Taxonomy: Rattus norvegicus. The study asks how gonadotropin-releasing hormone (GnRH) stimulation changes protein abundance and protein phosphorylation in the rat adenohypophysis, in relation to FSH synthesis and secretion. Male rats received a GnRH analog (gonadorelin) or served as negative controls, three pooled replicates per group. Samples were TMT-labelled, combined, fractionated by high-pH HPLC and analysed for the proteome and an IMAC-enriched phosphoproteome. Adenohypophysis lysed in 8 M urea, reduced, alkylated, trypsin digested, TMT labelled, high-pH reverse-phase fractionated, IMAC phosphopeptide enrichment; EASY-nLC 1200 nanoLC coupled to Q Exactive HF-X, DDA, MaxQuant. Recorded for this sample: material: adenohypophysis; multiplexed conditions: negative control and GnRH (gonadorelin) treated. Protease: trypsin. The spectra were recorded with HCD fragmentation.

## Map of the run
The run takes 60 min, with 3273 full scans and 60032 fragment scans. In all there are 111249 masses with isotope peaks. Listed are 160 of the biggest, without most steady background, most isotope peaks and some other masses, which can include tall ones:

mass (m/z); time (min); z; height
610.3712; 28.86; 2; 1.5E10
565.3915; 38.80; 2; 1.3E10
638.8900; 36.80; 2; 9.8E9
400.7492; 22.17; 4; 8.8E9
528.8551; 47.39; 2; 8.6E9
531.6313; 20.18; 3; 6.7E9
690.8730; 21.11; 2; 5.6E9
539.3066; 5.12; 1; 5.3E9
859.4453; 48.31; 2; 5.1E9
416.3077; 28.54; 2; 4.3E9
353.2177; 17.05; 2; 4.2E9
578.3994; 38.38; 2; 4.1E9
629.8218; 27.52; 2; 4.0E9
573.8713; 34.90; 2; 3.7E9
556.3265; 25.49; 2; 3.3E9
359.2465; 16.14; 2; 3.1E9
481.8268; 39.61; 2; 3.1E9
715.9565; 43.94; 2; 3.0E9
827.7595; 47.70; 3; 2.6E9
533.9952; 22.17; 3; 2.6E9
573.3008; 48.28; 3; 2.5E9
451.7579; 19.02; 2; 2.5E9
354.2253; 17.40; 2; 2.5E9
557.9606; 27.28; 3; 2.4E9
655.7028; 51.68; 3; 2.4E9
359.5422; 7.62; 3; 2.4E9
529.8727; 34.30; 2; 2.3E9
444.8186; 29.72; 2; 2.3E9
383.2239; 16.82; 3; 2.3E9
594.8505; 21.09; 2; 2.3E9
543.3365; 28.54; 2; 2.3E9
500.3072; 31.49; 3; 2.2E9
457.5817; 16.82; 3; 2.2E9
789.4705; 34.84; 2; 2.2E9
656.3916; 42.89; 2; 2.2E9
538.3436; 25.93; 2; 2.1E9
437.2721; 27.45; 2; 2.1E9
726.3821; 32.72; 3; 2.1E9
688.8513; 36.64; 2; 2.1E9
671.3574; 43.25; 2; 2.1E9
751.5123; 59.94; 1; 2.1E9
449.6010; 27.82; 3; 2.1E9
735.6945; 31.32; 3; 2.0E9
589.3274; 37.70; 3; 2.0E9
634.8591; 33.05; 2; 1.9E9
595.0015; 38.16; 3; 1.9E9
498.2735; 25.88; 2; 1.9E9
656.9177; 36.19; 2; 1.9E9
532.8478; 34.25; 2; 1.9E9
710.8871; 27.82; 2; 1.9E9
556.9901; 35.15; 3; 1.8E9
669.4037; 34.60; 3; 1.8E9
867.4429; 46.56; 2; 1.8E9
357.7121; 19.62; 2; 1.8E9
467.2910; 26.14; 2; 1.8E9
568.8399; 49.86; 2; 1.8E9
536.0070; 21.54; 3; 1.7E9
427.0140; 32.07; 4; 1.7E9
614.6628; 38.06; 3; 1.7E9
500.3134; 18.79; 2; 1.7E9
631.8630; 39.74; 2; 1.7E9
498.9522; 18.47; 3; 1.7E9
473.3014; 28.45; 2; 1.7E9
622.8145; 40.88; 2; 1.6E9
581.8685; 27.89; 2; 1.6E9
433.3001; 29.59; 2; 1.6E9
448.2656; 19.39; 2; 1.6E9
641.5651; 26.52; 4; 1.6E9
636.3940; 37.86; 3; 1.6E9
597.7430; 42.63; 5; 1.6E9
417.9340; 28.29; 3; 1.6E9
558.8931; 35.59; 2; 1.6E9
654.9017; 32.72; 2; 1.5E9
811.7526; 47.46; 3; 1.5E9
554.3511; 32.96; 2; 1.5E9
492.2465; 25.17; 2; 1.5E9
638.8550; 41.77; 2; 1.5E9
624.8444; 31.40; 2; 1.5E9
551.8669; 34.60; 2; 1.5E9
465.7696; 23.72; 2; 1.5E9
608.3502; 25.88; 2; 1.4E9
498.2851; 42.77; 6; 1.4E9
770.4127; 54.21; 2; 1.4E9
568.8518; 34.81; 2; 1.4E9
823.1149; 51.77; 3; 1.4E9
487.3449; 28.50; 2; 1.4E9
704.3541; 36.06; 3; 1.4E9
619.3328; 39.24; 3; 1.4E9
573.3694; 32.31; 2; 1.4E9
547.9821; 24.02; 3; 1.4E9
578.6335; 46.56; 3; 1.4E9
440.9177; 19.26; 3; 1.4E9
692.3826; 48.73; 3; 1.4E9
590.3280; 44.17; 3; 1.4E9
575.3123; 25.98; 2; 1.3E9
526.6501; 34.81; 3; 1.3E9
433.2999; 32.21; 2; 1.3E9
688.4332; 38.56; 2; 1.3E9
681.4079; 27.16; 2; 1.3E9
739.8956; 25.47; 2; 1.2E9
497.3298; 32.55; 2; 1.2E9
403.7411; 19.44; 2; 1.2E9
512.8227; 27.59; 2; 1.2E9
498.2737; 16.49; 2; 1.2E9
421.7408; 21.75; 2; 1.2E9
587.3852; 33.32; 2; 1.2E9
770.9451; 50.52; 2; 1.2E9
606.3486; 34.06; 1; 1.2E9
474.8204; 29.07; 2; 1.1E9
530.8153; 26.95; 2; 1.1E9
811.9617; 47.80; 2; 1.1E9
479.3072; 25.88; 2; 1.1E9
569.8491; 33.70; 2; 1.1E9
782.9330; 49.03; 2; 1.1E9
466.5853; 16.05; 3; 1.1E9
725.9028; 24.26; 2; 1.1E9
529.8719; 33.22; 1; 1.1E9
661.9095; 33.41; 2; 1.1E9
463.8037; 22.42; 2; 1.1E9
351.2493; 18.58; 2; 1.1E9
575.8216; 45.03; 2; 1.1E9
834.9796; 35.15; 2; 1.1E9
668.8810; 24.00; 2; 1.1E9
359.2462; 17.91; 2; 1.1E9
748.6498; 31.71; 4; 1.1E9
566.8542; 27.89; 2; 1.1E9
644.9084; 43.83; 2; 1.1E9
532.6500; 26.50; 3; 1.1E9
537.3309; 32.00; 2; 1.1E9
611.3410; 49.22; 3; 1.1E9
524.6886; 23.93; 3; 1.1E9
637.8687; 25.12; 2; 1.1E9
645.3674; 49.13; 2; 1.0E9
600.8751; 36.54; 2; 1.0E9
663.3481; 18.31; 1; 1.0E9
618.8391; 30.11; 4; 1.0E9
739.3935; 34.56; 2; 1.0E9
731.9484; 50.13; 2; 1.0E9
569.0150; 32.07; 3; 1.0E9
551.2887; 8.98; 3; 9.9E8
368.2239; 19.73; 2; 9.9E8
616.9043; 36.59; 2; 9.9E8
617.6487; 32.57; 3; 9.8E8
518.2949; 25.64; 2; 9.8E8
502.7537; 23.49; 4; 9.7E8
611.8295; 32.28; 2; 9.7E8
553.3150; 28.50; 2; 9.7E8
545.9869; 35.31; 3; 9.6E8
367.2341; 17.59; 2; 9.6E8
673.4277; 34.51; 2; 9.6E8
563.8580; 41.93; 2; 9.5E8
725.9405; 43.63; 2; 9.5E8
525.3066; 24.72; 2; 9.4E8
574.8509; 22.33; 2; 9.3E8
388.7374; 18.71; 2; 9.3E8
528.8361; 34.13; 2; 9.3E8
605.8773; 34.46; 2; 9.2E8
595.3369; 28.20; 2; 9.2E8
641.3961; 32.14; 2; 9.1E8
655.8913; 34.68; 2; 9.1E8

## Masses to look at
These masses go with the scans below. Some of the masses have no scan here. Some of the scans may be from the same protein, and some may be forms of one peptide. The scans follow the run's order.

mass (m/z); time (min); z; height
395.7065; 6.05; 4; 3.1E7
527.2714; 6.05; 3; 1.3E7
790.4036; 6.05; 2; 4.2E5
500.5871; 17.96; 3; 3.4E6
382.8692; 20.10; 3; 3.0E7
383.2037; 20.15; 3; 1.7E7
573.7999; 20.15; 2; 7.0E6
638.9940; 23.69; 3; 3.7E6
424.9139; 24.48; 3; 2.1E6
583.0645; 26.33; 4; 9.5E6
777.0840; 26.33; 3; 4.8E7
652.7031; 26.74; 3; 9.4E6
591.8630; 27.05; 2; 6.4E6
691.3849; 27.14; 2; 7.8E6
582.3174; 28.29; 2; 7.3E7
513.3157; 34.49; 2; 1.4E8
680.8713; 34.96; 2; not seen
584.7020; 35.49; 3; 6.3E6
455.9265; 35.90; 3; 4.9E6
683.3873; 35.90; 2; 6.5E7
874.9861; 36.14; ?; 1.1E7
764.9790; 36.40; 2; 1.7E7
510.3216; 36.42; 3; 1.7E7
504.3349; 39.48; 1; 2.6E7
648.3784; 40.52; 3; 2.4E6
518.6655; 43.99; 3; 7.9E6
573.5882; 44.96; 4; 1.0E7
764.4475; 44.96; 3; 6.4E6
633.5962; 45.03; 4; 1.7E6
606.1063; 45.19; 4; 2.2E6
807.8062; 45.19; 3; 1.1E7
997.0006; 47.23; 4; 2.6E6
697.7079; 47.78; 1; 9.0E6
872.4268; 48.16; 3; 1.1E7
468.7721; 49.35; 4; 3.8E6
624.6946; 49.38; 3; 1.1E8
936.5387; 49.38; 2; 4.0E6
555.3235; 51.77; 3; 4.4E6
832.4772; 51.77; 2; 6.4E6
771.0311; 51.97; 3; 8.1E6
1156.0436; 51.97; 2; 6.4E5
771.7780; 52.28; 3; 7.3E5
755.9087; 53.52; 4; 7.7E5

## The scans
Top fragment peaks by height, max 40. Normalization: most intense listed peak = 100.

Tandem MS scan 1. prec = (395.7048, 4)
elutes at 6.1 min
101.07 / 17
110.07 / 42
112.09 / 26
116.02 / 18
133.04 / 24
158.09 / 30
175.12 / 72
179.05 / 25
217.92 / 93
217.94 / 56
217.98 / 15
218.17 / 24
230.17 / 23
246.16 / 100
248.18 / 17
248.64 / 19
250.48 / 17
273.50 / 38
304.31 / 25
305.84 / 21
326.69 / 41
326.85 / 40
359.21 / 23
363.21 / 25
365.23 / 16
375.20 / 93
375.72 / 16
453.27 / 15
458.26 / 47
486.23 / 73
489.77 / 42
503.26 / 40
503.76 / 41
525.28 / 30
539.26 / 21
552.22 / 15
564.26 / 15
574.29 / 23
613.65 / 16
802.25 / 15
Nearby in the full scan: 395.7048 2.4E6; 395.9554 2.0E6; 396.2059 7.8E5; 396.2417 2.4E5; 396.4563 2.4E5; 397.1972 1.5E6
Peak identities: 175.12 (y1), 246.16 (y2), 375.20 (y3), 503.26 (y4), 574.29 (y5), 359.21 (b1), 248.64 (b2^2), 326.69 (b3^2), 250.48 (b4^3), 503.76 (b6^2), 158.09 (y1-17), 486.23 (y4-17), 101.07 (Q immonium), 110.07 (H immonium), 112.09 (R-17 immonium), 133.04 (C(cam) immonium), 230.17 (intact tag)
Proposed peptide: (+229.16)-EHRPPC(+57.02)AQEAR (0.99)

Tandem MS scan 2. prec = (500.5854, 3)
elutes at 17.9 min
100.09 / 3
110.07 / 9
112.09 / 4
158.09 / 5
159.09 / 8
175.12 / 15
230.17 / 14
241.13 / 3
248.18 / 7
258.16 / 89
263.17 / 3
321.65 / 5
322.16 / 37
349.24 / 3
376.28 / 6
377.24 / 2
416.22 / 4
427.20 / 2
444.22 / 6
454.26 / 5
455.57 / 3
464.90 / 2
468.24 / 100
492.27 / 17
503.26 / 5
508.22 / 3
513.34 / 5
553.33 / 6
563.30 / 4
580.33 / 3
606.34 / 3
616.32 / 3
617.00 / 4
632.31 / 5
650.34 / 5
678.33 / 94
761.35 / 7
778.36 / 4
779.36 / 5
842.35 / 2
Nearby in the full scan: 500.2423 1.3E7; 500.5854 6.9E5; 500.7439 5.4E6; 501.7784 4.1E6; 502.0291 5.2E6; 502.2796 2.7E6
Peak identities: 175.12 (y1), 416.22 (y4), 503.26 (y5), 632.31 (y6), 761.35 (y7), 454.26 (b2), 553.33 (b3), 158.09 (y1-17), 110.07 (H immonium), 112.09 (R-17 immonium), 159.09 (W immonium), 230.17 (intact tag)
Proposed peptide: (+229.16)-HSVWEESGPSR (0.90)

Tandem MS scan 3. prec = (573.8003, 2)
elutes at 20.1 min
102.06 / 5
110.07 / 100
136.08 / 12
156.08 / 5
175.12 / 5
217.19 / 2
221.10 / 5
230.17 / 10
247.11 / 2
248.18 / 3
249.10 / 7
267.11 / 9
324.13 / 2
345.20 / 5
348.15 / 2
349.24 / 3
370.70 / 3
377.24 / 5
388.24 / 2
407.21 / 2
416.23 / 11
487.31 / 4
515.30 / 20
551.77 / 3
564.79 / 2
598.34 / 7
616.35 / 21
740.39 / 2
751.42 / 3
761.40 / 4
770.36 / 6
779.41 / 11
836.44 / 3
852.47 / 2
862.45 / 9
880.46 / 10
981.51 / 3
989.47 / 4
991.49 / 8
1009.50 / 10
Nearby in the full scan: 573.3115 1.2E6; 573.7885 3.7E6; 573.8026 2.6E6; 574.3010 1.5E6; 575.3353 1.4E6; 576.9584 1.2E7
Peak identities: 175.12 (y1), 407.21 (y3), 770.36 (y6), 377.24 (b1), 740.39 (b4), 370.70 (b4^2), 349.24 (a1), 102.06 (E immonium), 110.07 (H immonium), 230.17 (intact tag)
Proposed peptide: (+229.16)-FPHEMTR (0.90)

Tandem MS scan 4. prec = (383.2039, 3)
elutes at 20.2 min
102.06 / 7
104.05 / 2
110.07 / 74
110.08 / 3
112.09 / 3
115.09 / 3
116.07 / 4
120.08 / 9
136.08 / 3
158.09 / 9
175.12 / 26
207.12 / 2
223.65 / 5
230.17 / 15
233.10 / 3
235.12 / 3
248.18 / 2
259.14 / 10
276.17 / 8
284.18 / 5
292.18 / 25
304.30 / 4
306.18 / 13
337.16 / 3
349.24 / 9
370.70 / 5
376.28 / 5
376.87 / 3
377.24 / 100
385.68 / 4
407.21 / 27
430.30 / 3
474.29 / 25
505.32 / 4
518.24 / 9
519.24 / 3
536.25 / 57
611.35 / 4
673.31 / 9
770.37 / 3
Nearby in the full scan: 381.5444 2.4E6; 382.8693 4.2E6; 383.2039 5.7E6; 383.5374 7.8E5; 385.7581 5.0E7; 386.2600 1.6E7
Peak identities: 175.12 (y1), 276.17 (y2), 407.21 (y3), 536.25 (y4), 673.31 (y5), 337.16 (y5^2), 770.37 (y6), 385.68 (y6^2), 377.24 (b1), 474.29 (b2), 611.35 (b3), 306.18 (b3^2), 370.70 (b4^2), 158.09 (y1-17), 259.14 (y2-17), 518.24 (y4-18), 349.24 (a1), 376.87 (prec-18^3), 207.12 (int PH-28), 233.10 (int MT), 235.12 (int PH), 102.06 (E immonium), 104.05 (M immonium), 110.07 (H immonium), 112.09 (R-17 immonium), 120.08 (F immonium), 230.17 (intact tag)
Proposed peptide: (+229.16)-FPHEMTR picked at isotope +1 (0.99)

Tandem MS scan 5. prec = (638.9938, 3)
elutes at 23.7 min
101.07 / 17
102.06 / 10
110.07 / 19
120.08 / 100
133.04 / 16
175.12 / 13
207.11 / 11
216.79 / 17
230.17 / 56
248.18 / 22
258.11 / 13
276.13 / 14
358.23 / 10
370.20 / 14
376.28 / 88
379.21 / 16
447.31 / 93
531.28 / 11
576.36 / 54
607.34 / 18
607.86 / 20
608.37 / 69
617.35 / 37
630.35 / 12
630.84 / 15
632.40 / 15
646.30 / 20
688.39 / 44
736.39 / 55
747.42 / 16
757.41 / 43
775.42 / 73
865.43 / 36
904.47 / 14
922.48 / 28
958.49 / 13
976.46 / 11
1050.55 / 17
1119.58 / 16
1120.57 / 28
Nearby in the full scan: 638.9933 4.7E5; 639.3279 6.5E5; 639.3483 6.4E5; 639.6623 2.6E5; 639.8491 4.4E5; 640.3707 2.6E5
Peak identities: 376.28 (y1), 447.31 (y2), 576.36 (y3), 736.39 (y4), 865.43 (y5), 358.23 (b1), 617.35 (b4), 688.39 (b5), 775.42 (b6), 922.48 (b7), 1050.55 (b8), 976.46 (y6-17), 757.41 (b6-18), 904.47 (b7-18), 747.42 (a6), 258.11 (int QE), 276.13 (int FQ), 101.07 (Q immonium), 102.06 (E immonium), 120.08 (F immonium), 133.04 (C(cam) immonium), 230.17 (intact tag)
Proposed peptide: (+229.16)-QTGTASFQEC(+57.02)EAK(+229.16) (0.99)

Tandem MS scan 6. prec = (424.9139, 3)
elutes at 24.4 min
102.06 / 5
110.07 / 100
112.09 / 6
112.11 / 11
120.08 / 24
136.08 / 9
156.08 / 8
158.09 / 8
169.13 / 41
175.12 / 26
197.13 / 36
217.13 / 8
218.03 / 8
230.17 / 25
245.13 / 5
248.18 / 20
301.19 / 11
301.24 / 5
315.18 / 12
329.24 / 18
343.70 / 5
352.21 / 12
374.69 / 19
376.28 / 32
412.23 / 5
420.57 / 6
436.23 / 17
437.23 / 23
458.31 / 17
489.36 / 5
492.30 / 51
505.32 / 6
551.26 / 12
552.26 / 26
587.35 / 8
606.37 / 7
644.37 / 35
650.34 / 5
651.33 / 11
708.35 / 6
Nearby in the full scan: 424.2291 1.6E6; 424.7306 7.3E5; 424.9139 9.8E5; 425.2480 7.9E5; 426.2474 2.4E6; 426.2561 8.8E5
Peak identities: 175.12 (y1), 458.31 (y4), 587.35 (y5), 644.37 (y6), 329.24 (b1), 492.30 (b2), 315.18 (b3^2), 343.70 (b4^2), 158.09 (y1-17), 301.24 (a1), 102.06 (E immonium), 110.07 (H immonium), 112.09 (R-17 immonium), 136.08 (Y immonium), 230.17 (intact tag)
Proposed peptide: (+229.16)-VYHGEGILR (0.99)

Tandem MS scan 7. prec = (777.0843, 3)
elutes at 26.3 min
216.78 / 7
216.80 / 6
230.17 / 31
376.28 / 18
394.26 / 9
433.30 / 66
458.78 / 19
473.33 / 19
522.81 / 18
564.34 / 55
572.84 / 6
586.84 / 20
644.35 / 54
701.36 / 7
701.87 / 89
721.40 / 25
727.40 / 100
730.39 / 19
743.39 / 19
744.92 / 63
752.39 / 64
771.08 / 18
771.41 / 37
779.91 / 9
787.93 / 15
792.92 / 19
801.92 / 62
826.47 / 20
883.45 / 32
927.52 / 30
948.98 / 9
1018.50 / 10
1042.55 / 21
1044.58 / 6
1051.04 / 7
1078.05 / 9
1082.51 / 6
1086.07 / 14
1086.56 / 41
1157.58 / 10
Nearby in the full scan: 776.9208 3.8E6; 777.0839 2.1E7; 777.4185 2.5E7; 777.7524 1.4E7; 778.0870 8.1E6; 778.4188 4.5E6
Peak identities: 376.28 (y1), 433.30 (y2), 564.34 (y3), 727.40 (y4), 826.47 (y5), 927.52 (y6), 1042.55 (y7), 1157.58 (y8), 394.26 (b3^2), 458.78 (b4^2), 522.81 (b5^2), 586.84 (b6^2), 644.35 (b7^2), 701.87 (b8^2), 752.39 (b9^2), 801.92 (b10^2), 883.45 (b11^2), 948.98 (b12^2), 743.39 (b9-18^2), 792.92 (b10-18^2), 771.08 (prec-18^3), 771.41 (prec-17^3), 230.17 (intact tag)
Proposed peptide: (+229.16)-AK(+229.16)EEQQDDTVYMGK(+229.16) (0.99)

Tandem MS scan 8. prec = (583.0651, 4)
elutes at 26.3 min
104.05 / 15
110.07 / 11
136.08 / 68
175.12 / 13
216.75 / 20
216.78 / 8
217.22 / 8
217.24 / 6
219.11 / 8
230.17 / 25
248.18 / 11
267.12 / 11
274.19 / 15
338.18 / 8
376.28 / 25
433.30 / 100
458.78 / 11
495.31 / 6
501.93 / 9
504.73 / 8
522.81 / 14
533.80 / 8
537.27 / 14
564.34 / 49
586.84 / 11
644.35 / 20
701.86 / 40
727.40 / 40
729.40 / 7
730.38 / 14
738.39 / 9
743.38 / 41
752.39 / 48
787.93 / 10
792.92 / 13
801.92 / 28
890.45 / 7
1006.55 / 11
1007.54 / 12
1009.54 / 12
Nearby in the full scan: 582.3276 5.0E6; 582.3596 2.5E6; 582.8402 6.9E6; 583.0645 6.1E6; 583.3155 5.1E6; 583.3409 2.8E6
Same neutral mass as scan 7, in a different charge state and at about the same time. Shared peaks include that scan's b7^2, b8^2, b9^2, b10^2, y1, y2, y3 and y4.
Peak identities: 376.28 (y1), 433.30 (y2), 564.34 (y3), 727.40 (y4), 458.78 (b4^2), 522.81 (b5^2), 586.84 (b6^2), 644.35 (b7^2), 701.86 (b8^2), 752.39 (b9^2), 801.92 (b10^2), 743.38 (b9-18^2), 792.92 (b10-18^2), 104.05 (M immonium), 136.08 (Y immonium), 230.17 (intact tag)
Proposed peptide: (+229.16)-AK(+229.16)EEQQDDTVYMGK(+229.16) (0.99)

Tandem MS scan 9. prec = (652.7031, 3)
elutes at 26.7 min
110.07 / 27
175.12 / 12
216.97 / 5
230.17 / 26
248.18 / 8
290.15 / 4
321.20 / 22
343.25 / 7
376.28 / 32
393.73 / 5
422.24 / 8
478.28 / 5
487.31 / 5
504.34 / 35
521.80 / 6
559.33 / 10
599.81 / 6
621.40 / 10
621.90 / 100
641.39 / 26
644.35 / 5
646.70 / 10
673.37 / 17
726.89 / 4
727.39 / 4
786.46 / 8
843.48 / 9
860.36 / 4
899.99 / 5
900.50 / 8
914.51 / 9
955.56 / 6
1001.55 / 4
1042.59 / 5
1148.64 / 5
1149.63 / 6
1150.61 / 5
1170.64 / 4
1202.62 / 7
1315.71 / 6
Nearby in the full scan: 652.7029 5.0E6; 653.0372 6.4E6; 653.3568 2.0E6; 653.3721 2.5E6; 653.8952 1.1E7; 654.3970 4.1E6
Peak identities: 376.28 (y1), 504.34 (y2), 641.39 (y3), 321.20 (y3^2), 955.56 (y7), 478.28 (y7^2), 1042.59 (y8), 521.80 (y8^2), 1170.64 (y10), 559.33 (b3), 673.37 (b4), 786.46 (b5), 843.48 (b6), 914.51 (b7), 1001.55 (b8), 1202.62 (b11), 1315.71 (b12), 726.89 (b13^2), 487.31 (y2-17), 646.70 (prec-18^3), 110.07 (H immonium), 230.17 (intact tag), 727.39 (b13^2 M+1)
Proposed peptide: (+229.16)-TIDNLGASGGSLHQK(+229.16) (0.99)

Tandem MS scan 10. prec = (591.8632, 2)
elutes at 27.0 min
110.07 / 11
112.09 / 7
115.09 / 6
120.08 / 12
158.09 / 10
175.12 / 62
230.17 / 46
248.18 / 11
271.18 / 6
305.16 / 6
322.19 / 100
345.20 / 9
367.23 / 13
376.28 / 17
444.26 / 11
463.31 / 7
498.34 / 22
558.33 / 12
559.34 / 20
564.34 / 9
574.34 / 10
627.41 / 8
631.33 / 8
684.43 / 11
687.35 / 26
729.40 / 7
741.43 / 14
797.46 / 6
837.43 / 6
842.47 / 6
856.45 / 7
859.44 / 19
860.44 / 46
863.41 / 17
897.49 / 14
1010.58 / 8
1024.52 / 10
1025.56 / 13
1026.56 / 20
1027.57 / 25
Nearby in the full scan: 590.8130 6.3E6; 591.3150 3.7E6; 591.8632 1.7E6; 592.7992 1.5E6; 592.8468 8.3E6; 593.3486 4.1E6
Peak identities: 175.12 (y1), 797.46 (y8), 627.41 (b5), 684.43 (b6), 158.09 (y1-17), 112.09 (R-17 immonium), 230.17 (intact tag)
Proposed peptide: (+229.16)-GVAGLGPQVR (0.90)

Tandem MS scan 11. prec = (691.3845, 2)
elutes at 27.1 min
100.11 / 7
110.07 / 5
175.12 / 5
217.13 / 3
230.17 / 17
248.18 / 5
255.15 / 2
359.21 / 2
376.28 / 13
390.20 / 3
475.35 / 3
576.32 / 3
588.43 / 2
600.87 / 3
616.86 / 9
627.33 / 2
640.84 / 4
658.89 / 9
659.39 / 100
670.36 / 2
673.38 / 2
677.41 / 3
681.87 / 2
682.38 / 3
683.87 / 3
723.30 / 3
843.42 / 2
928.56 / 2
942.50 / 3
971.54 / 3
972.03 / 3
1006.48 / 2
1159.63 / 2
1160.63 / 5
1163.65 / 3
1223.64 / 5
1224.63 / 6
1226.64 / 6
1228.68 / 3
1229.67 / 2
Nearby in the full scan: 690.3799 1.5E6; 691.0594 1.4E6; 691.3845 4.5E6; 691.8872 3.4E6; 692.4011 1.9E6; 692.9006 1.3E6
Peak identities: 376.28 (y1), 475.35 (y2), 588.43 (y3), 390.20 (b1), 723.30 (b4), 1006.48 (b7), 928.56 (y7-64), 843.42 (b6-64), 659.39 (prec-64^2), 682.38 (prec-18^2), 230.17 (intact tag)
Proposed peptide: (+229.16)-C(+57.02)M(+15.99)ADALVK(+229.16) (0.90)

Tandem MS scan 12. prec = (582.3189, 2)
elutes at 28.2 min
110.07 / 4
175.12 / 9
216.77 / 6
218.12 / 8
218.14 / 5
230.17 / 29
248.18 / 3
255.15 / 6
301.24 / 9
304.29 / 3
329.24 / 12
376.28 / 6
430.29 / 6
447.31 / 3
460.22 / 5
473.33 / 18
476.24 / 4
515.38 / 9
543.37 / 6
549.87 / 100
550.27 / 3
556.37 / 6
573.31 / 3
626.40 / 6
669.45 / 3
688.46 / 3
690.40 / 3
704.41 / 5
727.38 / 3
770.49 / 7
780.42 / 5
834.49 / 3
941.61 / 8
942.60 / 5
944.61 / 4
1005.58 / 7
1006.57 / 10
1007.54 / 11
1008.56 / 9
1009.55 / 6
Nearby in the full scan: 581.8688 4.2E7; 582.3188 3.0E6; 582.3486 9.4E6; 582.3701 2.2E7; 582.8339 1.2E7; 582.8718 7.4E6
Peak identities: 175.12 (y1), 704.41 (y6), 460.22 (b2), 573.31 (b3), 727.38 (b5), 230.17 (intact tag)
Proposed peptide: (+229.16)-DDLPGVYR (0.90)

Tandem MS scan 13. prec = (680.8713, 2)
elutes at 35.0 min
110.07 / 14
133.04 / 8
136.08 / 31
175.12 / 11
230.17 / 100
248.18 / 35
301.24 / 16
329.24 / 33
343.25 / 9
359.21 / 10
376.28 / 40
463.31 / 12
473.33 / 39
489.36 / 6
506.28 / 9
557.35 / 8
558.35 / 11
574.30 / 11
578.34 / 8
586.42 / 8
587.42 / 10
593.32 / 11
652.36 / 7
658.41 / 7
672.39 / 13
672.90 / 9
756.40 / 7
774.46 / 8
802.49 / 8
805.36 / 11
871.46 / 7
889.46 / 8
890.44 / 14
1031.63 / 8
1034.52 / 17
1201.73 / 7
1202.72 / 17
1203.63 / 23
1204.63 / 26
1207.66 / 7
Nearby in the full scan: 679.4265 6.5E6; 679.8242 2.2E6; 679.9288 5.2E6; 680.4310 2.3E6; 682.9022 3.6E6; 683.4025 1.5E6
Peak identities: none
Proposed peptide: no reliable match

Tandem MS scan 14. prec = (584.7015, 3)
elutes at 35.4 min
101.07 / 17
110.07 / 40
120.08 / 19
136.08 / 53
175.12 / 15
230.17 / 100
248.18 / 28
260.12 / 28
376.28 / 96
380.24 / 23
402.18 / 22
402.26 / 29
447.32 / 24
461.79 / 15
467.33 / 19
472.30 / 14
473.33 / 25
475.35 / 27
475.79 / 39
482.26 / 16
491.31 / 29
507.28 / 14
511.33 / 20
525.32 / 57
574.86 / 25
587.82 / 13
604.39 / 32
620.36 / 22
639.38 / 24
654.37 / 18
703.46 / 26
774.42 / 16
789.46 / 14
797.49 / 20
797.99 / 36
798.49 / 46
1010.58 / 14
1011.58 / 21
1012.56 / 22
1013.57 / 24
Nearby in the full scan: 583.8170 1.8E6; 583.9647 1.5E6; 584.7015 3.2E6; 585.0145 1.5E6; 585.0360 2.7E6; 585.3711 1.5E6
Peak identities: 376.28 (y1), 475.35 (y2), 604.39 (y3), 703.46 (y4), 402.26 (b3^2), 475.79 (b4^2), 525.32 (b5^2), 574.86 (b6^2), 639.38 (b7^2), 120.08 (F immonium), 230.17 (intact tag)
Proposed peptide: (+229.16)-K(+229.16)SEFVVEVK(+229.16) (0.99)

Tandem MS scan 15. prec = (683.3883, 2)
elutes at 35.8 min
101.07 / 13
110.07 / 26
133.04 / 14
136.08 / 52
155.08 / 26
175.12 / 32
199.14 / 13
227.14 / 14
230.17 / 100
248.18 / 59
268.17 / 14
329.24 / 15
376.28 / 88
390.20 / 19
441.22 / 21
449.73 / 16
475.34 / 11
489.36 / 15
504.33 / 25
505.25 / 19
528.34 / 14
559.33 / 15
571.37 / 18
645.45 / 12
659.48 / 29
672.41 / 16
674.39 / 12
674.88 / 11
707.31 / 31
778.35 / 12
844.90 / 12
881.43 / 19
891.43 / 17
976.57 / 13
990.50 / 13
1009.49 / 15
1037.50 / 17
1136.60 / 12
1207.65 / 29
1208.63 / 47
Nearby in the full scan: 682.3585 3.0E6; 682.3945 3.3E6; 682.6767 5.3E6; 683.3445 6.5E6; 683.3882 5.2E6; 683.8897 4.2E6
Against scan 11, this peptide measures about 15.99 Da lighter. The peaks in common include that scan's b1, y1 and y2. Shifted by that mass: that scan's b4 to 707.31, b7 to 990.50.
Peak identities: 376.28 (y1), 475.34 (y2), 976.57 (y7), 390.20 (b1), 707.31 (b4), 778.35 (b5), 891.43 (b6), 990.50 (b7), 674.39 (prec-18^2), 674.88 (prec-17^2), 133.04 (C(cam) immonium), 230.17 (intact tag)
Proposed peptide: (+229.16)-C(+57.02)MADALVK(+229.16) (0.99)

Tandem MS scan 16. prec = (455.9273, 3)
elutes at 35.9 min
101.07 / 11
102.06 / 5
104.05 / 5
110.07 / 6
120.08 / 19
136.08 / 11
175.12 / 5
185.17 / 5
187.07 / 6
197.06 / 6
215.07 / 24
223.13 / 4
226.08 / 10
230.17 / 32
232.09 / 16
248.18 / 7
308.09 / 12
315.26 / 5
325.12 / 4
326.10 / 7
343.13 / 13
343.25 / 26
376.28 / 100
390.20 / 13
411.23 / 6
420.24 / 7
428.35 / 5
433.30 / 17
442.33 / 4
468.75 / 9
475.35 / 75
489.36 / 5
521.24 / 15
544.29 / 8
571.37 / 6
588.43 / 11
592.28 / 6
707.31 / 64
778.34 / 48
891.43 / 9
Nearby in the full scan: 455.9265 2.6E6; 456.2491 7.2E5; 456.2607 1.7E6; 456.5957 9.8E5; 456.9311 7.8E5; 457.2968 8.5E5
Same neutral mass as scan 15, at another charge and at about the same time. Recurring here: scan 15's b1, b4, b5, b6, y1 and y2.
Peak identities: 376.28 (y1), 475.35 (y2), 588.43 (y3), 390.20 (b1), 521.24 (b2), 592.28 (b3), 707.31 (b4), 778.34 (b5), 891.43 (b6), 187.07 (int AD), 104.05 (M immonium), 230.17 (intact tag)
Proposed peptide: (+229.16)-C(+57.02)MADALVK(+229.16) (0.99)

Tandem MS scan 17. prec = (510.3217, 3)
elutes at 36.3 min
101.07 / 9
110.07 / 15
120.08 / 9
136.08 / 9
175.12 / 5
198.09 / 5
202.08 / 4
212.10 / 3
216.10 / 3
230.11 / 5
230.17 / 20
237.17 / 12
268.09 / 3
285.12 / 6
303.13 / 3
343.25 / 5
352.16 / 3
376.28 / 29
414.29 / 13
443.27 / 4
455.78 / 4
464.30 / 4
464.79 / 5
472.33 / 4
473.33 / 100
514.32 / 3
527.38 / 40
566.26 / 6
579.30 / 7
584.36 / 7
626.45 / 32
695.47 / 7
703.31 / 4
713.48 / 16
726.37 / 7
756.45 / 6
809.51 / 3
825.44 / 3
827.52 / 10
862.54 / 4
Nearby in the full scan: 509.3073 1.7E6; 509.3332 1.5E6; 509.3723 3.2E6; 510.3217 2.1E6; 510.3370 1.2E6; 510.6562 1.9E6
Peak identities: 376.28 (y1), 473.33 (y2), 237.17 (y2^2), 343.25 (b1), 414.29 (b2), 527.38 (b3), 626.45 (b4), 713.48 (b5), 827.52 (b6), 584.36 (y3-17), 695.47 (b5-18), 809.51 (b6-18), 198.09 (int NT-18), 202.08 (int SN), 212.10 (int TQ-18), 216.10 (int NT), 230.11 (int TQ), 285.12 (int SNT-18), 303.13 (int SNT), 101.07 (Q immonium), 230.17 (intact tag)
Proposed peptide: (+229.16)-LALVSNTQPK(+229.16) (0.99)
Another precursor seems to contribute: (+229.16)-DYAFVHFEDR (3+), giving 175.12 (y1), 566.26 (y4), 579.30 (b3), 703.31 (y5), 726.37 (b4), 825.44 (b5)

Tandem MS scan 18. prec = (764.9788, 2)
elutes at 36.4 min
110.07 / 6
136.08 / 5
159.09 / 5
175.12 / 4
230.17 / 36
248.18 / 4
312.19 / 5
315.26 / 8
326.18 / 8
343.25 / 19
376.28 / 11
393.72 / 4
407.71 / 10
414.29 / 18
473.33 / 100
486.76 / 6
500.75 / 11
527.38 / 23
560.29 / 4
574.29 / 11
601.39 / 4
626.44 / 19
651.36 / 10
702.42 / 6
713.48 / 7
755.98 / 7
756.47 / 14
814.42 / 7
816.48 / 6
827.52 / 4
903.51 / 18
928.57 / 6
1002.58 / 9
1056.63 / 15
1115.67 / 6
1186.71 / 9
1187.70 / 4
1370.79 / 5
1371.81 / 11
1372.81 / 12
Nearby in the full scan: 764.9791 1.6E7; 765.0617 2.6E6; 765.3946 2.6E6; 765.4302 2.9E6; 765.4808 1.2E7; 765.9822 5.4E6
The same neutral mass as scan 17, at another charge and at about the same time. Recurring here: that scan's b1, b2, b3, b4, b5, b6, y1 and y2.
Peak identities: 376.28 (y1), 473.33 (y2), 601.39 (y3), 816.48 (y5), 903.51 (y6), 1002.58 (y7), 1115.67 (y8), 1186.71 (y9), 343.25 (b1), 414.29 (b2), 527.38 (b3), 626.44 (b4), 713.48 (b5), 827.52 (b6), 928.57 (b7), 1056.63 (b8), 315.26 (a1), 755.98 (prec-18^2), 756.47 (prec-17^2), 230.17 (intact tag)
Proposed peptide: (+229.16)-LALVSNTQPK(+229.16) (0.99)

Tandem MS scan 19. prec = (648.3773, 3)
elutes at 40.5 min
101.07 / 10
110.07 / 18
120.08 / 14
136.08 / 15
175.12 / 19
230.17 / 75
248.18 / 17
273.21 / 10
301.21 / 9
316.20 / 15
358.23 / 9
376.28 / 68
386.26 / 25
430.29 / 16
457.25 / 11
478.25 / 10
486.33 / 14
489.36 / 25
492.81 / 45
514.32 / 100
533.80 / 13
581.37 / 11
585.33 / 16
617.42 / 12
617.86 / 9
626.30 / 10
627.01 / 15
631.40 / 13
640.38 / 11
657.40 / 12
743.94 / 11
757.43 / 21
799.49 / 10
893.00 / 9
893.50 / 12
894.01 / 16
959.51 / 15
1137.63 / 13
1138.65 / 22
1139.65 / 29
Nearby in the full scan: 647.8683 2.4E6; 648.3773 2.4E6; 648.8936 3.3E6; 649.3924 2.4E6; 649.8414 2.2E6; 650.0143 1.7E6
Peak identities: 175.12 (y1), 457.25 (y4), 492.81 (y7^2), 757.43 (y12^2), 430.29 (b2), 959.51 (b7), 743.94 (b10^2), 101.07 (Q immonium), 230.17 (intact tag)
Proposed peptide: (+229.16)-SIPSMVDGLK(+229.16)PGQR (0.90)

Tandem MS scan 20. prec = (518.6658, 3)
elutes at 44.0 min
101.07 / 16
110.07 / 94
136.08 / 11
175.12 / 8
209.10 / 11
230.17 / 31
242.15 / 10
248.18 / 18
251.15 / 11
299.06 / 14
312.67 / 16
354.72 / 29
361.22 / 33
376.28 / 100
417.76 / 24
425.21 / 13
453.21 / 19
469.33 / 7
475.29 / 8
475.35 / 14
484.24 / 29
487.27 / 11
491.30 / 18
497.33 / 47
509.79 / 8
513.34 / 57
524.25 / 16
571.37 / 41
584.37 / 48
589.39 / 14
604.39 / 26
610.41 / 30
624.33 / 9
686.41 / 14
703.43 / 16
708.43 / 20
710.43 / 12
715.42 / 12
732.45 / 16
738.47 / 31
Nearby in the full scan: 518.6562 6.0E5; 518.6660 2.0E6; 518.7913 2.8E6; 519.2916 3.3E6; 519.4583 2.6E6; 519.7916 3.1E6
Peak identities: 376.28 (y1), 475.35 (y2), 589.39 (y3), 703.43 (y4), 497.33 (b3), 610.41 (b4), 738.47 (b5), 686.41 (y4-17), 469.33 (a3), 101.07 (Q immonium), 230.17 (intact tag)
Proposed peptide: (+229.16)-GPILQLNNVK(+229.16) (0.99)
Another precursor seems to contribute: (+229.16)-LLDHLQLDK(+229.16) (3+), giving 491.30 (y2), 571.37 (b3), 604.39 (y3), 708.43 (b4), 732.45 (y4)

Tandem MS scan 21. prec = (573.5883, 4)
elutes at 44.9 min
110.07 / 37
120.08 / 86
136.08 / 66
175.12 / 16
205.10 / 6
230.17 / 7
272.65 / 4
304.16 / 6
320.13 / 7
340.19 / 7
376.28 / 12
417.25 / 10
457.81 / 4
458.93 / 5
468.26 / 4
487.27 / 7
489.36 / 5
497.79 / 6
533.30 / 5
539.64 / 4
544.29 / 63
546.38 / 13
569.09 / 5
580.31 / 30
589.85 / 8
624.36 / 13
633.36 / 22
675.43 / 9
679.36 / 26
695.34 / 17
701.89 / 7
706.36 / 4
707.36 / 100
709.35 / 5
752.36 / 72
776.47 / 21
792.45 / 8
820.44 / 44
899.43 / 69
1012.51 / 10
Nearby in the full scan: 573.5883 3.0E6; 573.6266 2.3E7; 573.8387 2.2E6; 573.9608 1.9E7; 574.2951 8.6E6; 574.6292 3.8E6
Peak identities: 376.28 (y1), 489.36 (y2), 546.38 (y3), 675.43 (y4), 776.47 (y5), 497.79 (b4^2), 533.30 (b5^2), 589.85 (b6^2), 633.36 (b7^2), 701.89 (b8^2), 468.26 (b8^3), 539.64 (b10^3), 624.36 (b7-18^2), 569.09 (prec-18^4), 110.07 (H immonium), 136.08 (Y immonium), 230.17 (intact tag)
Proposed peptide: (+229.16)-K(+229.16)YEDAISHLTEGLK(+229.16) (0.99)

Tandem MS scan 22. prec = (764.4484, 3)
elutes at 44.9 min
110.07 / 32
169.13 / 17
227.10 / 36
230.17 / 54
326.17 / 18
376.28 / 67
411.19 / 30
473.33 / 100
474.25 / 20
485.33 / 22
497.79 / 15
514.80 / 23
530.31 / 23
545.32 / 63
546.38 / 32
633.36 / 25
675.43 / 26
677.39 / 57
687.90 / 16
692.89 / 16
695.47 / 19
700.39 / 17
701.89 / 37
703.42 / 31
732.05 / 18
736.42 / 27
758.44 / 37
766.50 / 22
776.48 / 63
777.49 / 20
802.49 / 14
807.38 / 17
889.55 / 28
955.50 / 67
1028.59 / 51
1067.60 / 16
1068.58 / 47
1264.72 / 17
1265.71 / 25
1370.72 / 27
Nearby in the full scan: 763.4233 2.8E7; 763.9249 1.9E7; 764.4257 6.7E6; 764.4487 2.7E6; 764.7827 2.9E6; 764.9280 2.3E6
Same neutral mass as scan 21, at another charge and at about the same time. Recurring here: scan 21's b4^2, b7^2, b8^2, y1, y3, y4 and y5.
Peak identities: 376.28 (y1), 546.38 (y3), 675.43 (y4), 776.48 (y5), 889.55 (y6), 497.79 (b4^2), 1265.71 (b7), 633.36 (b7^2), 701.89 (b8^2), 758.44 (b9^2), 692.89 (b8-18^2), 110.07 (H immonium), 230.17 (intact tag)
Proposed peptide: (+229.16)-K(+229.16)YEDAISHLTEGLK(+229.16) (0.99)

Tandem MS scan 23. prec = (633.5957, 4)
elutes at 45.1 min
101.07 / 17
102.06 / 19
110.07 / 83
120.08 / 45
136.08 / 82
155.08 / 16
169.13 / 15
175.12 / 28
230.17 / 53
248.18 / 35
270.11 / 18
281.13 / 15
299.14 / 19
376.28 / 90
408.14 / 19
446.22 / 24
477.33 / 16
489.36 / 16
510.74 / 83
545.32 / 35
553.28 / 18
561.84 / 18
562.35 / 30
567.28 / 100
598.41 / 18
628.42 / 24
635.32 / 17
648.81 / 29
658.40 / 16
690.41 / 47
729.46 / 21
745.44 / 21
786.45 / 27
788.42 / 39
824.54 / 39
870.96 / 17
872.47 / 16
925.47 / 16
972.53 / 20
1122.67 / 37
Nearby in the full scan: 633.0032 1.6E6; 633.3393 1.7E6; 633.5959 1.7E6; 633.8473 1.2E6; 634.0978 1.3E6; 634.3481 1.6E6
Peak identities: 175.12 (y1), 628.42 (y6), 824.54 (y8), 1122.67 (y12), 561.84 (y12^2), 446.22 (b7^2), 510.74 (b8^2), 567.28 (b9^2), 648.81 (b10^2), 635.32 (b17^3), 155.08 (int PG), 299.14 (int PGGS), 102.06 (E immonium), 110.07 (H immonium), 136.08 (Y immonium), 230.17 (intact tag)
Proposed peptide: (+229.16)-GHHGASDELYLPGGSPVVLLGAR (0.90)
Another precursor seems to contribute: (+229.16)-EGMLQHWELGQALR (3+), giving 786.45 (y7), 788.42 (b5), 925.47 (b6), 972.53 (y8)

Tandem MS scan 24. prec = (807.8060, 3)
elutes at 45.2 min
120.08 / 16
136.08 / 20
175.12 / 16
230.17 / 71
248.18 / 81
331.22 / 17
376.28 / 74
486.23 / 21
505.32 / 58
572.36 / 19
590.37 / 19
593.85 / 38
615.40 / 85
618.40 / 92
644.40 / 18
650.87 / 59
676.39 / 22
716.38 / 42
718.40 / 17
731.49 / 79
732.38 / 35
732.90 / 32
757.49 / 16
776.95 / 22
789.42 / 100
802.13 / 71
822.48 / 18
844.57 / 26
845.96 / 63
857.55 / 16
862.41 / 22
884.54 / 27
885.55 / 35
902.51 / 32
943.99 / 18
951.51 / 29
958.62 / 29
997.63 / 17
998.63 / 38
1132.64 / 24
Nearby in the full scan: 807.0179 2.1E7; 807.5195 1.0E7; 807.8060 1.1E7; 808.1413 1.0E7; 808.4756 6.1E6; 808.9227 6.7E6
Peak identities: 376.28 (y1), 505.32 (y2), 618.40 (y3), 731.49 (y4), 844.57 (y5), 958.62 (y6), 593.85 (b6^2), 650.87 (b7^2), 789.42 (b9^2), 845.96 (b10^2), 902.51 (b11^2), 802.13 (prec-17^3), 136.08 (Y immonium), 230.17 (intact tag)
Proposed peptide: (+229.16)-DK(+229.16)ENLQNYNLLLEK(+229.16) (0.99)

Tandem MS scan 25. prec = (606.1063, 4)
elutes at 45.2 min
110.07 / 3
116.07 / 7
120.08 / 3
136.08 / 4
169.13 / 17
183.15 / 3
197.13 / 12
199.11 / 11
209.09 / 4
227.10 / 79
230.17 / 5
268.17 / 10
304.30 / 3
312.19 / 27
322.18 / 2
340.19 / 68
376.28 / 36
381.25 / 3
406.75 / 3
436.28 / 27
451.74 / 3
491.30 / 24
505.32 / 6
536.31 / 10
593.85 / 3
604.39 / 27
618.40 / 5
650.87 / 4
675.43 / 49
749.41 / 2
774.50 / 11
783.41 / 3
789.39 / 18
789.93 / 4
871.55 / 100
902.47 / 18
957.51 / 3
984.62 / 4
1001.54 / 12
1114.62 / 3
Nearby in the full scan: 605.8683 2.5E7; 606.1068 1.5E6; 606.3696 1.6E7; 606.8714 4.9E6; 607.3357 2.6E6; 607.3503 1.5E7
The same neutral mass as scan 24, in a different charge state and at about the same time. Shared peaks include scan 24's b6^2, b7^2, y1, y2 and y3.
Peak identities: 376.28 (y1), 505.32 (y2), 618.40 (y3), 593.85 (b6^2), 650.87 (b7^2), 136.08 (Y immonium), 230.17 (intact tag)
Proposed peptide: (+229.16)-DK(+229.16)ENLQNYNLLLEK(+229.16) (0.90)

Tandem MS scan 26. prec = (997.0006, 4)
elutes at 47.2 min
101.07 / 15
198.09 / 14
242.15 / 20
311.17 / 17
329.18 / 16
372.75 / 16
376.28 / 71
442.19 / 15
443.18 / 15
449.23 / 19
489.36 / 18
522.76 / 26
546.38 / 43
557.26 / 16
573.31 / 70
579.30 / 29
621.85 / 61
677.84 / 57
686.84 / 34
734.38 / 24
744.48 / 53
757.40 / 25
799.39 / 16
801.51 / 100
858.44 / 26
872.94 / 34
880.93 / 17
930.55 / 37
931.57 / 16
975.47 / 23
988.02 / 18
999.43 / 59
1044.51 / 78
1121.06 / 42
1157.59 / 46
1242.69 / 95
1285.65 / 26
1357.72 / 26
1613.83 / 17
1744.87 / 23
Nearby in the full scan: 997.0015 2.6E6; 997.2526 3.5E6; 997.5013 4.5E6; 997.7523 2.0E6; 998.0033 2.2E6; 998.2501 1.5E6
Peak identities: 376.28 (y1), 489.36 (y2), 546.38 (y3), 744.48 (y5), 372.75 (y5^2), 801.51 (y6), 930.55 (y7), 1242.69 (y10), 621.85 (y10^2), 1357.72 (y11), 1121.06 (y20^2), 573.31 (b3), 757.40 (b5), 858.44 (b6), 1044.51 (b8), 1157.59 (b9), 1285.65 (b10), 1613.83 (b13), 1744.87 (b14), 242.15 (int LQ), 311.17 (int LQS-18), 329.18 (int LQS), 442.19 (int PSQE), 443.18 (int PESE), 101.07 (Q immonium)
Proposed peptide: (+229.16)-EVDPSTGELQSLQMPESEGPSSLDPSQEGPTGLK(+229.16) (0.90)

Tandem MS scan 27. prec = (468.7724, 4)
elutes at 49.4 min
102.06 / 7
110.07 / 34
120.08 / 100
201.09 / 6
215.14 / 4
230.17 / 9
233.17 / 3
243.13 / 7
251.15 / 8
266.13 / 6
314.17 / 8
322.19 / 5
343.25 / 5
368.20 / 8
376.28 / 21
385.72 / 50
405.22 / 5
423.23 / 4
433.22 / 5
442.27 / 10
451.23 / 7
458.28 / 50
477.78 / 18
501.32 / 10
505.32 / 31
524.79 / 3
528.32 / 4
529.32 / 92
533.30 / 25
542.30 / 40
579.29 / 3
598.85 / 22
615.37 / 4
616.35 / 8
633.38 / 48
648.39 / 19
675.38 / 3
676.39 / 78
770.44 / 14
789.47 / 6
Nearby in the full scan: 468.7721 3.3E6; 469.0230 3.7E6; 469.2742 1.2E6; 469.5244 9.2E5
Peak identities: 376.28 (y1), 505.32 (y2), 633.38 (y3), 770.44 (y4), 385.72 (y4^2), 442.27 (y5^2), 477.78 (y6^2), 542.30 (y7^2), 598.85 (y8^2), 343.25 (b1), 458.28 (b2), 529.32 (b3), 676.39 (b4), 789.47 (b5), 615.37 (y3-18), 616.35 (y3-17), 533.30 (y7-18^2), 501.32 (a3), 648.39 (a4), 201.09 (int EA), 215.14 (int IE-28), 243.13 (int IE), 251.15 (int LH), 266.13 (int HQ), 314.17 (int IEA), 322.19 (int ALH), 451.23 (int EALH), 102.06 (E immonium), 110.07 (H immonium), 120.08 (F immonium), 230.17 (intact tag)
Proposed peptide: (+229.16)-LDAFIEALHQEK(+229.16) (0.99)

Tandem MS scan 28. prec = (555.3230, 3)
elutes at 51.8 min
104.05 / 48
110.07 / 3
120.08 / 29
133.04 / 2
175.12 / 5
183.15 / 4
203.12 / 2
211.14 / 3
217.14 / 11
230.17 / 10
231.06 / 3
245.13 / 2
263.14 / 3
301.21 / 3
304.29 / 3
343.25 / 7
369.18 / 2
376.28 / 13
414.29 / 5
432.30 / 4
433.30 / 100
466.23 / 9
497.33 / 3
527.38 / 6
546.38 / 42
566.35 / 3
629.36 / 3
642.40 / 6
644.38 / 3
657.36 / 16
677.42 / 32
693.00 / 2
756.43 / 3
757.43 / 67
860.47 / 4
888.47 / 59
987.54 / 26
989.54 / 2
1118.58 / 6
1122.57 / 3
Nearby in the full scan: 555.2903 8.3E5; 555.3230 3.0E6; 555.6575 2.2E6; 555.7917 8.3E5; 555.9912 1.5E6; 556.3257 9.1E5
Peak identities: 376.28 (y1), 433.30 (y2), 546.38 (y3), 677.42 (y4), 301.21 (b1), 414.29 (b2), 527.38 (b3), 642.40 (b4), 757.43 (b5), 888.47 (b6), 987.54 (b7), 1118.58 (b8), 217.14 (int ML-28), 231.06 (int DD), 245.13 (int ML), 104.05 (M immonium), 230.17 (intact tag)
Proposed peptide: (+229.16)-AILDDMVMLGK(+229.16) (0.99)

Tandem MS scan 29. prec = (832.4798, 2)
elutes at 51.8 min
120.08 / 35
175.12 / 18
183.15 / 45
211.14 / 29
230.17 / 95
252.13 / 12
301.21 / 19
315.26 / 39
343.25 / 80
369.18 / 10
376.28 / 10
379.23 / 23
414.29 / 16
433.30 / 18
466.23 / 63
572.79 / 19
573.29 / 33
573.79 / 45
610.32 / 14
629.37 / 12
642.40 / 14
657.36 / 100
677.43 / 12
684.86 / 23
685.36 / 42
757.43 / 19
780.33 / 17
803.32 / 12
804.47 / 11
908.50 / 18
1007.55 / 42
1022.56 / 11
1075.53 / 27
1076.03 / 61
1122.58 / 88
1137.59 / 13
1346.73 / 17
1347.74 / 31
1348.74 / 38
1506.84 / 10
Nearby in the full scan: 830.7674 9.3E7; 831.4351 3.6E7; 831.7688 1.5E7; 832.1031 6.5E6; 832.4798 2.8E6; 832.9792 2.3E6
Same neutral mass as scan 28, in a different charge state and at about the same time. The peaks in common include that scan's b1, b2, b4, b5, y1, y2 and y4.
Peak identities: 376.28 (y1), 433.30 (y2), 677.43 (y4), 1022.56 (y7), 1137.59 (y8), 301.21 (b1), 414.29 (b2), 642.40 (b4), 757.43 (b5), 1346.73 (y10-17), 230.17 (intact tag)
Proposed peptide: (+229.16)-AILDDMVMLGK(+229.16) (0.90)

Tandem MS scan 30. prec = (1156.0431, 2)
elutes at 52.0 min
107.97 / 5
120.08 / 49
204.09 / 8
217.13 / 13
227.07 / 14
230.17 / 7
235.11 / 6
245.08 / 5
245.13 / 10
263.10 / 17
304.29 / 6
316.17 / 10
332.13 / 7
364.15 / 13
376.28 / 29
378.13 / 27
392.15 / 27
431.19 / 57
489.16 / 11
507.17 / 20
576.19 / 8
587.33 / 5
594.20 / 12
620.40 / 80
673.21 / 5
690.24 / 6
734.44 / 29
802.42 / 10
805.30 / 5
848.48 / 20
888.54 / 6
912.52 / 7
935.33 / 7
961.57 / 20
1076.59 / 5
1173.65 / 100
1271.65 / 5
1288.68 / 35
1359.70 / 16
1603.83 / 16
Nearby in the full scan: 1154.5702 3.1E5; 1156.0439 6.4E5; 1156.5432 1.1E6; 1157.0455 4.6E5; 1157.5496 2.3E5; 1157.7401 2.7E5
Peak identities: 376.28 (y1), 620.40 (y3), 734.44 (y4), 848.48 (y5), 961.57 (y6), 1076.59 (y7), 1173.65 (y8), 1288.68 (y9), 1359.70 (y10), 1603.83 (y12), 802.42 (y12^2), 245.08 (b2), 392.15 (b3), 507.17 (b4), 594.20 (b5), 805.30 (b7), 1271.65 (y9-17), 227.07 (b2-18), 489.16 (b4-18), 576.19 (b5-18), 690.24 (b6-18), 364.15 (a3), 217.13 (int PF-28), 235.11 (int DF-28), 245.13 (int PF), 263.10 (int DF), 316.17 (int PFA), 378.13 (int DFD), 431.19 (int PFAD), 120.08 (F immonium), 230.17 (intact tag)
Proposed peptide: (+42.01)-SDFDSNPFADPDLNNPFK(+229.16) (0.99)

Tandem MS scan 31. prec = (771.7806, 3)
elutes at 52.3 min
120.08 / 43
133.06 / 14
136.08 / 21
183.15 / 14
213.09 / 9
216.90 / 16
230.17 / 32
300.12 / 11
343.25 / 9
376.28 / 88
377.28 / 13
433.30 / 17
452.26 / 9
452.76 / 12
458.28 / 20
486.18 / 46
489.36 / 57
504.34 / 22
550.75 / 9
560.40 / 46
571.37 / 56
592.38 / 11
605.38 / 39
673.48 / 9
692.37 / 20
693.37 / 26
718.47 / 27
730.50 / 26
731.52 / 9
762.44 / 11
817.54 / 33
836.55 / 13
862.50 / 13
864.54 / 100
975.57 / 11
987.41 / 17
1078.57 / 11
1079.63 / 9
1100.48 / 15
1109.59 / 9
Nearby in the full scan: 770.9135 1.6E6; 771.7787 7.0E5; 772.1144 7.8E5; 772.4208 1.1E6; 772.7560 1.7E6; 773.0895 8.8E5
Peak identities: 376.28 (y1), 489.36 (y2), 560.40 (y3), 673.48 (y4), 730.50 (y5), 817.54 (y6), 1079.63 (y8), 343.25 (b1), 458.28 (b2), 571.37 (b3), 864.54 (b6), 836.55 (a6), 213.09 (int PD), 300.12 (int PDS), 486.18 (int PDSAD), 120.08 (F immonium), 230.17 (intact tag)
Proposed peptide: (+229.16)-LDLPPVPDSADFSGLAIK(+229.16) (0.99)

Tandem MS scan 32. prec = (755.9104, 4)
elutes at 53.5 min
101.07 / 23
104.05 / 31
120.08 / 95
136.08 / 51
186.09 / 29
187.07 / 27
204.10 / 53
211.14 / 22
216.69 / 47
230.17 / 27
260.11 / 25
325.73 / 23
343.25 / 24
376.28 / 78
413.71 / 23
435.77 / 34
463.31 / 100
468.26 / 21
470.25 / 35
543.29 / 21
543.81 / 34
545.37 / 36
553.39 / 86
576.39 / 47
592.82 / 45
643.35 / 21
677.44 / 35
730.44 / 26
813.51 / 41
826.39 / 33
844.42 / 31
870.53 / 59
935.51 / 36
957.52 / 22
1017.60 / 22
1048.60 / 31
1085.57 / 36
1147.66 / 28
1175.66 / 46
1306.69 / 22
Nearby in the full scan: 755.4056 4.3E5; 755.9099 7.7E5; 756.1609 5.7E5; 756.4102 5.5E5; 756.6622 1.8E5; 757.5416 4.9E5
Peak identities: 376.28 (y1), 463.31 (y2), 576.39 (y3), 677.44 (y4), 844.42 (b6), 957.52 (b7), 1085.57 (b8), 101.07 (Q immonium), 104.05 (M immonium), 230.17 (intact tag)
Proposed peptide: (+229.16)-EPTAESLQVLC(+57.02)ALGLAM(+15.99)QDATLSK(+229.16) (0.90)

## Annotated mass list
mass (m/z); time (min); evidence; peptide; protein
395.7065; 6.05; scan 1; (+229.16)-EHRPPC(+57.02)AQEAR; Sqstm1
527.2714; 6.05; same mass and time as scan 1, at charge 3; (+229.16)-EHRPPC(+57.02)AQEAR; Sqstm1
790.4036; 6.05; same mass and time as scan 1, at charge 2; (+229.16)-EHRPPC(+57.02)AQEAR; Sqstm1
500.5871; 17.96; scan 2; (+229.16)-HSVWEESGPSR; Cenpc
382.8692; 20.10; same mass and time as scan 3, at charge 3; (+229.16)-FPHEMTR; Skic3
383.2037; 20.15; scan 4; (+229.16)-FPHEMTR picked at isotope +1; Skic3
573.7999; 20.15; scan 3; (+229.16)-FPHEMTR; Skic3
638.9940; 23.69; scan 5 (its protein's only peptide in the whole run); (+229.16)-QTGTASFQEC(+57.02)EAK(+229.16); Scube1 (rests on one peptide)
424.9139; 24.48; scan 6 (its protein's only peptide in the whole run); (+229.16)-VYHGEGILR; Cspg4b (rests on one peptide)
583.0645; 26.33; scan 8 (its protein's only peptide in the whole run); (+229.16)-AK(+229.16)EEQQDDTVYMGK(+229.16); Dctn1 (rests on one peptide)
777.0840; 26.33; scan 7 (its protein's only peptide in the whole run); (+229.16)-AK(+229.16)EEQQDDTVYMGK(+229.16); Dctn1 (rests on one peptide)
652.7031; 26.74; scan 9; (+229.16)-TIDNLGASGGSLHQK(+229.16); Skic3
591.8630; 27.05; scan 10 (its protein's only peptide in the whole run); (+229.16)-GVAGLGPQVR; Tspyl1 (rests on one peptide)
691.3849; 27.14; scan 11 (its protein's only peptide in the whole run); (+229.16)-C(+57.02)M(+15.99)ADALVK(+229.16); Micos10 (rests on one peptide)
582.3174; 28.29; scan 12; (+229.16)-DDLPGVYR; Skic3
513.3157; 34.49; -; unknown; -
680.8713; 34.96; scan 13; unknown; -
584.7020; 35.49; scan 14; (+229.16)-K(+229.16)SEFVVEVK(+229.16); Mcam
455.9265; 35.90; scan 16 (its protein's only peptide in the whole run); (+229.16)-C(+57.02)MADALVK(+229.16); Micos10 (rests on one peptide)
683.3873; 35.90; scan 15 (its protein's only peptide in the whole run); (+229.16)-C(+57.02)MADALVK(+229.16); Micos10 (rests on one peptide)
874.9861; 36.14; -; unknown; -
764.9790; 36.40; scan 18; (+229.16)-LALVSNTQPK(+229.16); Skic3
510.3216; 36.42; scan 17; (+229.16)-LALVSNTQPK(+229.16); Skic3
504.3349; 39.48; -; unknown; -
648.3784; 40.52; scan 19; (+229.16)-SIPSMVDGLK(+229.16)PGQR; Top2a
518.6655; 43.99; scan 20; (+229.16)-GPILQLNNVK(+229.16); Mcam
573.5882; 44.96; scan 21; (+229.16)-K(+229.16)YEDAISHLTEGLK(+229.16); Skic3
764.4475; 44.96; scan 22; (+229.16)-K(+229.16)YEDAISHLTEGLK(+229.16); Skic3
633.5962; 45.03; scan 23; (+229.16)-GHHGASDELYLPGGSPVVLLGAR; Cenpc
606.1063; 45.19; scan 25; (+229.16)-DK(+229.16)ENLQNYNLLLEK(+229.16); Skic3
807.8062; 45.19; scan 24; (+229.16)-DK(+229.16)ENLQNYNLLLEK(+229.16); Skic3
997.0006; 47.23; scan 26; (+229.16)-EVDPSTGELQSLQMPESEGPSSLDPSQEGPTGLK(+229.16); Sqstm1
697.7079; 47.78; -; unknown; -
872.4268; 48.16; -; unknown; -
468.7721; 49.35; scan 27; (+229.16)-LDAFIEALHQEK(+229.16); Opa1
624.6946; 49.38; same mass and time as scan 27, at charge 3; (+229.16)-LDAFIEALHQEK(+229.16); Opa1
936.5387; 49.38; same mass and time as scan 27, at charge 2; (+229.16)-LDAFIEALHQEK(+229.16); Opa1
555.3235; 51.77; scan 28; (+229.16)-AILDDMVMLGK(+229.16); Acsl6
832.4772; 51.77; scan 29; (+229.16)-AILDDMVMLGK(+229.16); Acsl6
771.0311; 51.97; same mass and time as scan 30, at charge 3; (+42.01)-SDFDSNPFADPDLNNPFK(+229.16); Scamp1
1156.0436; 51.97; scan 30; (+42.01)-SDFDSNPFADPDLNNPFK(+229.16); Scamp1
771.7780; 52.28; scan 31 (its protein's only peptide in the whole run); (+229.16)-LDLPPVPDSADFSGLAIK(+229.16); Tubgcp6 (rests on one peptide)
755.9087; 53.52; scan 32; (+229.16)-EPTAESLQVLC(+57.02)ALGLAM(+15.99)QDATLSK(+229.16); Skic3

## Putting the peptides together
- Scans 1 and 26: 2 peptides of Sequestosome-1 (Sqstm1, O08623). These scans cover residues 106-116 and 344-377 of its 439 residues.
- Scans 2 and 23: 2 peptides of Centromere protein C (Cenpc, E9PSW8). These scans cover residues 134-156 and 651-661 of its 916 residues.
- Scans 3, 4, 9, 12, 17, 18, 21, 22, 24, 25 and 32: 7 peptides of SKI3 subunit of superkiller complex (Skic3, D3ZL50). These scans cover residues 94-101, 215-221, 287-300, 335-349, 1119-1142, 1285-1294 and 1312-1325 of its 1563 residues.
- Scans 14 and 20: 2 peptides of Cell surface glycoprotein MUC18 (Mcam, Q9EPF2). These scans cover residues 391-400 and 607-615 of its 648 residues.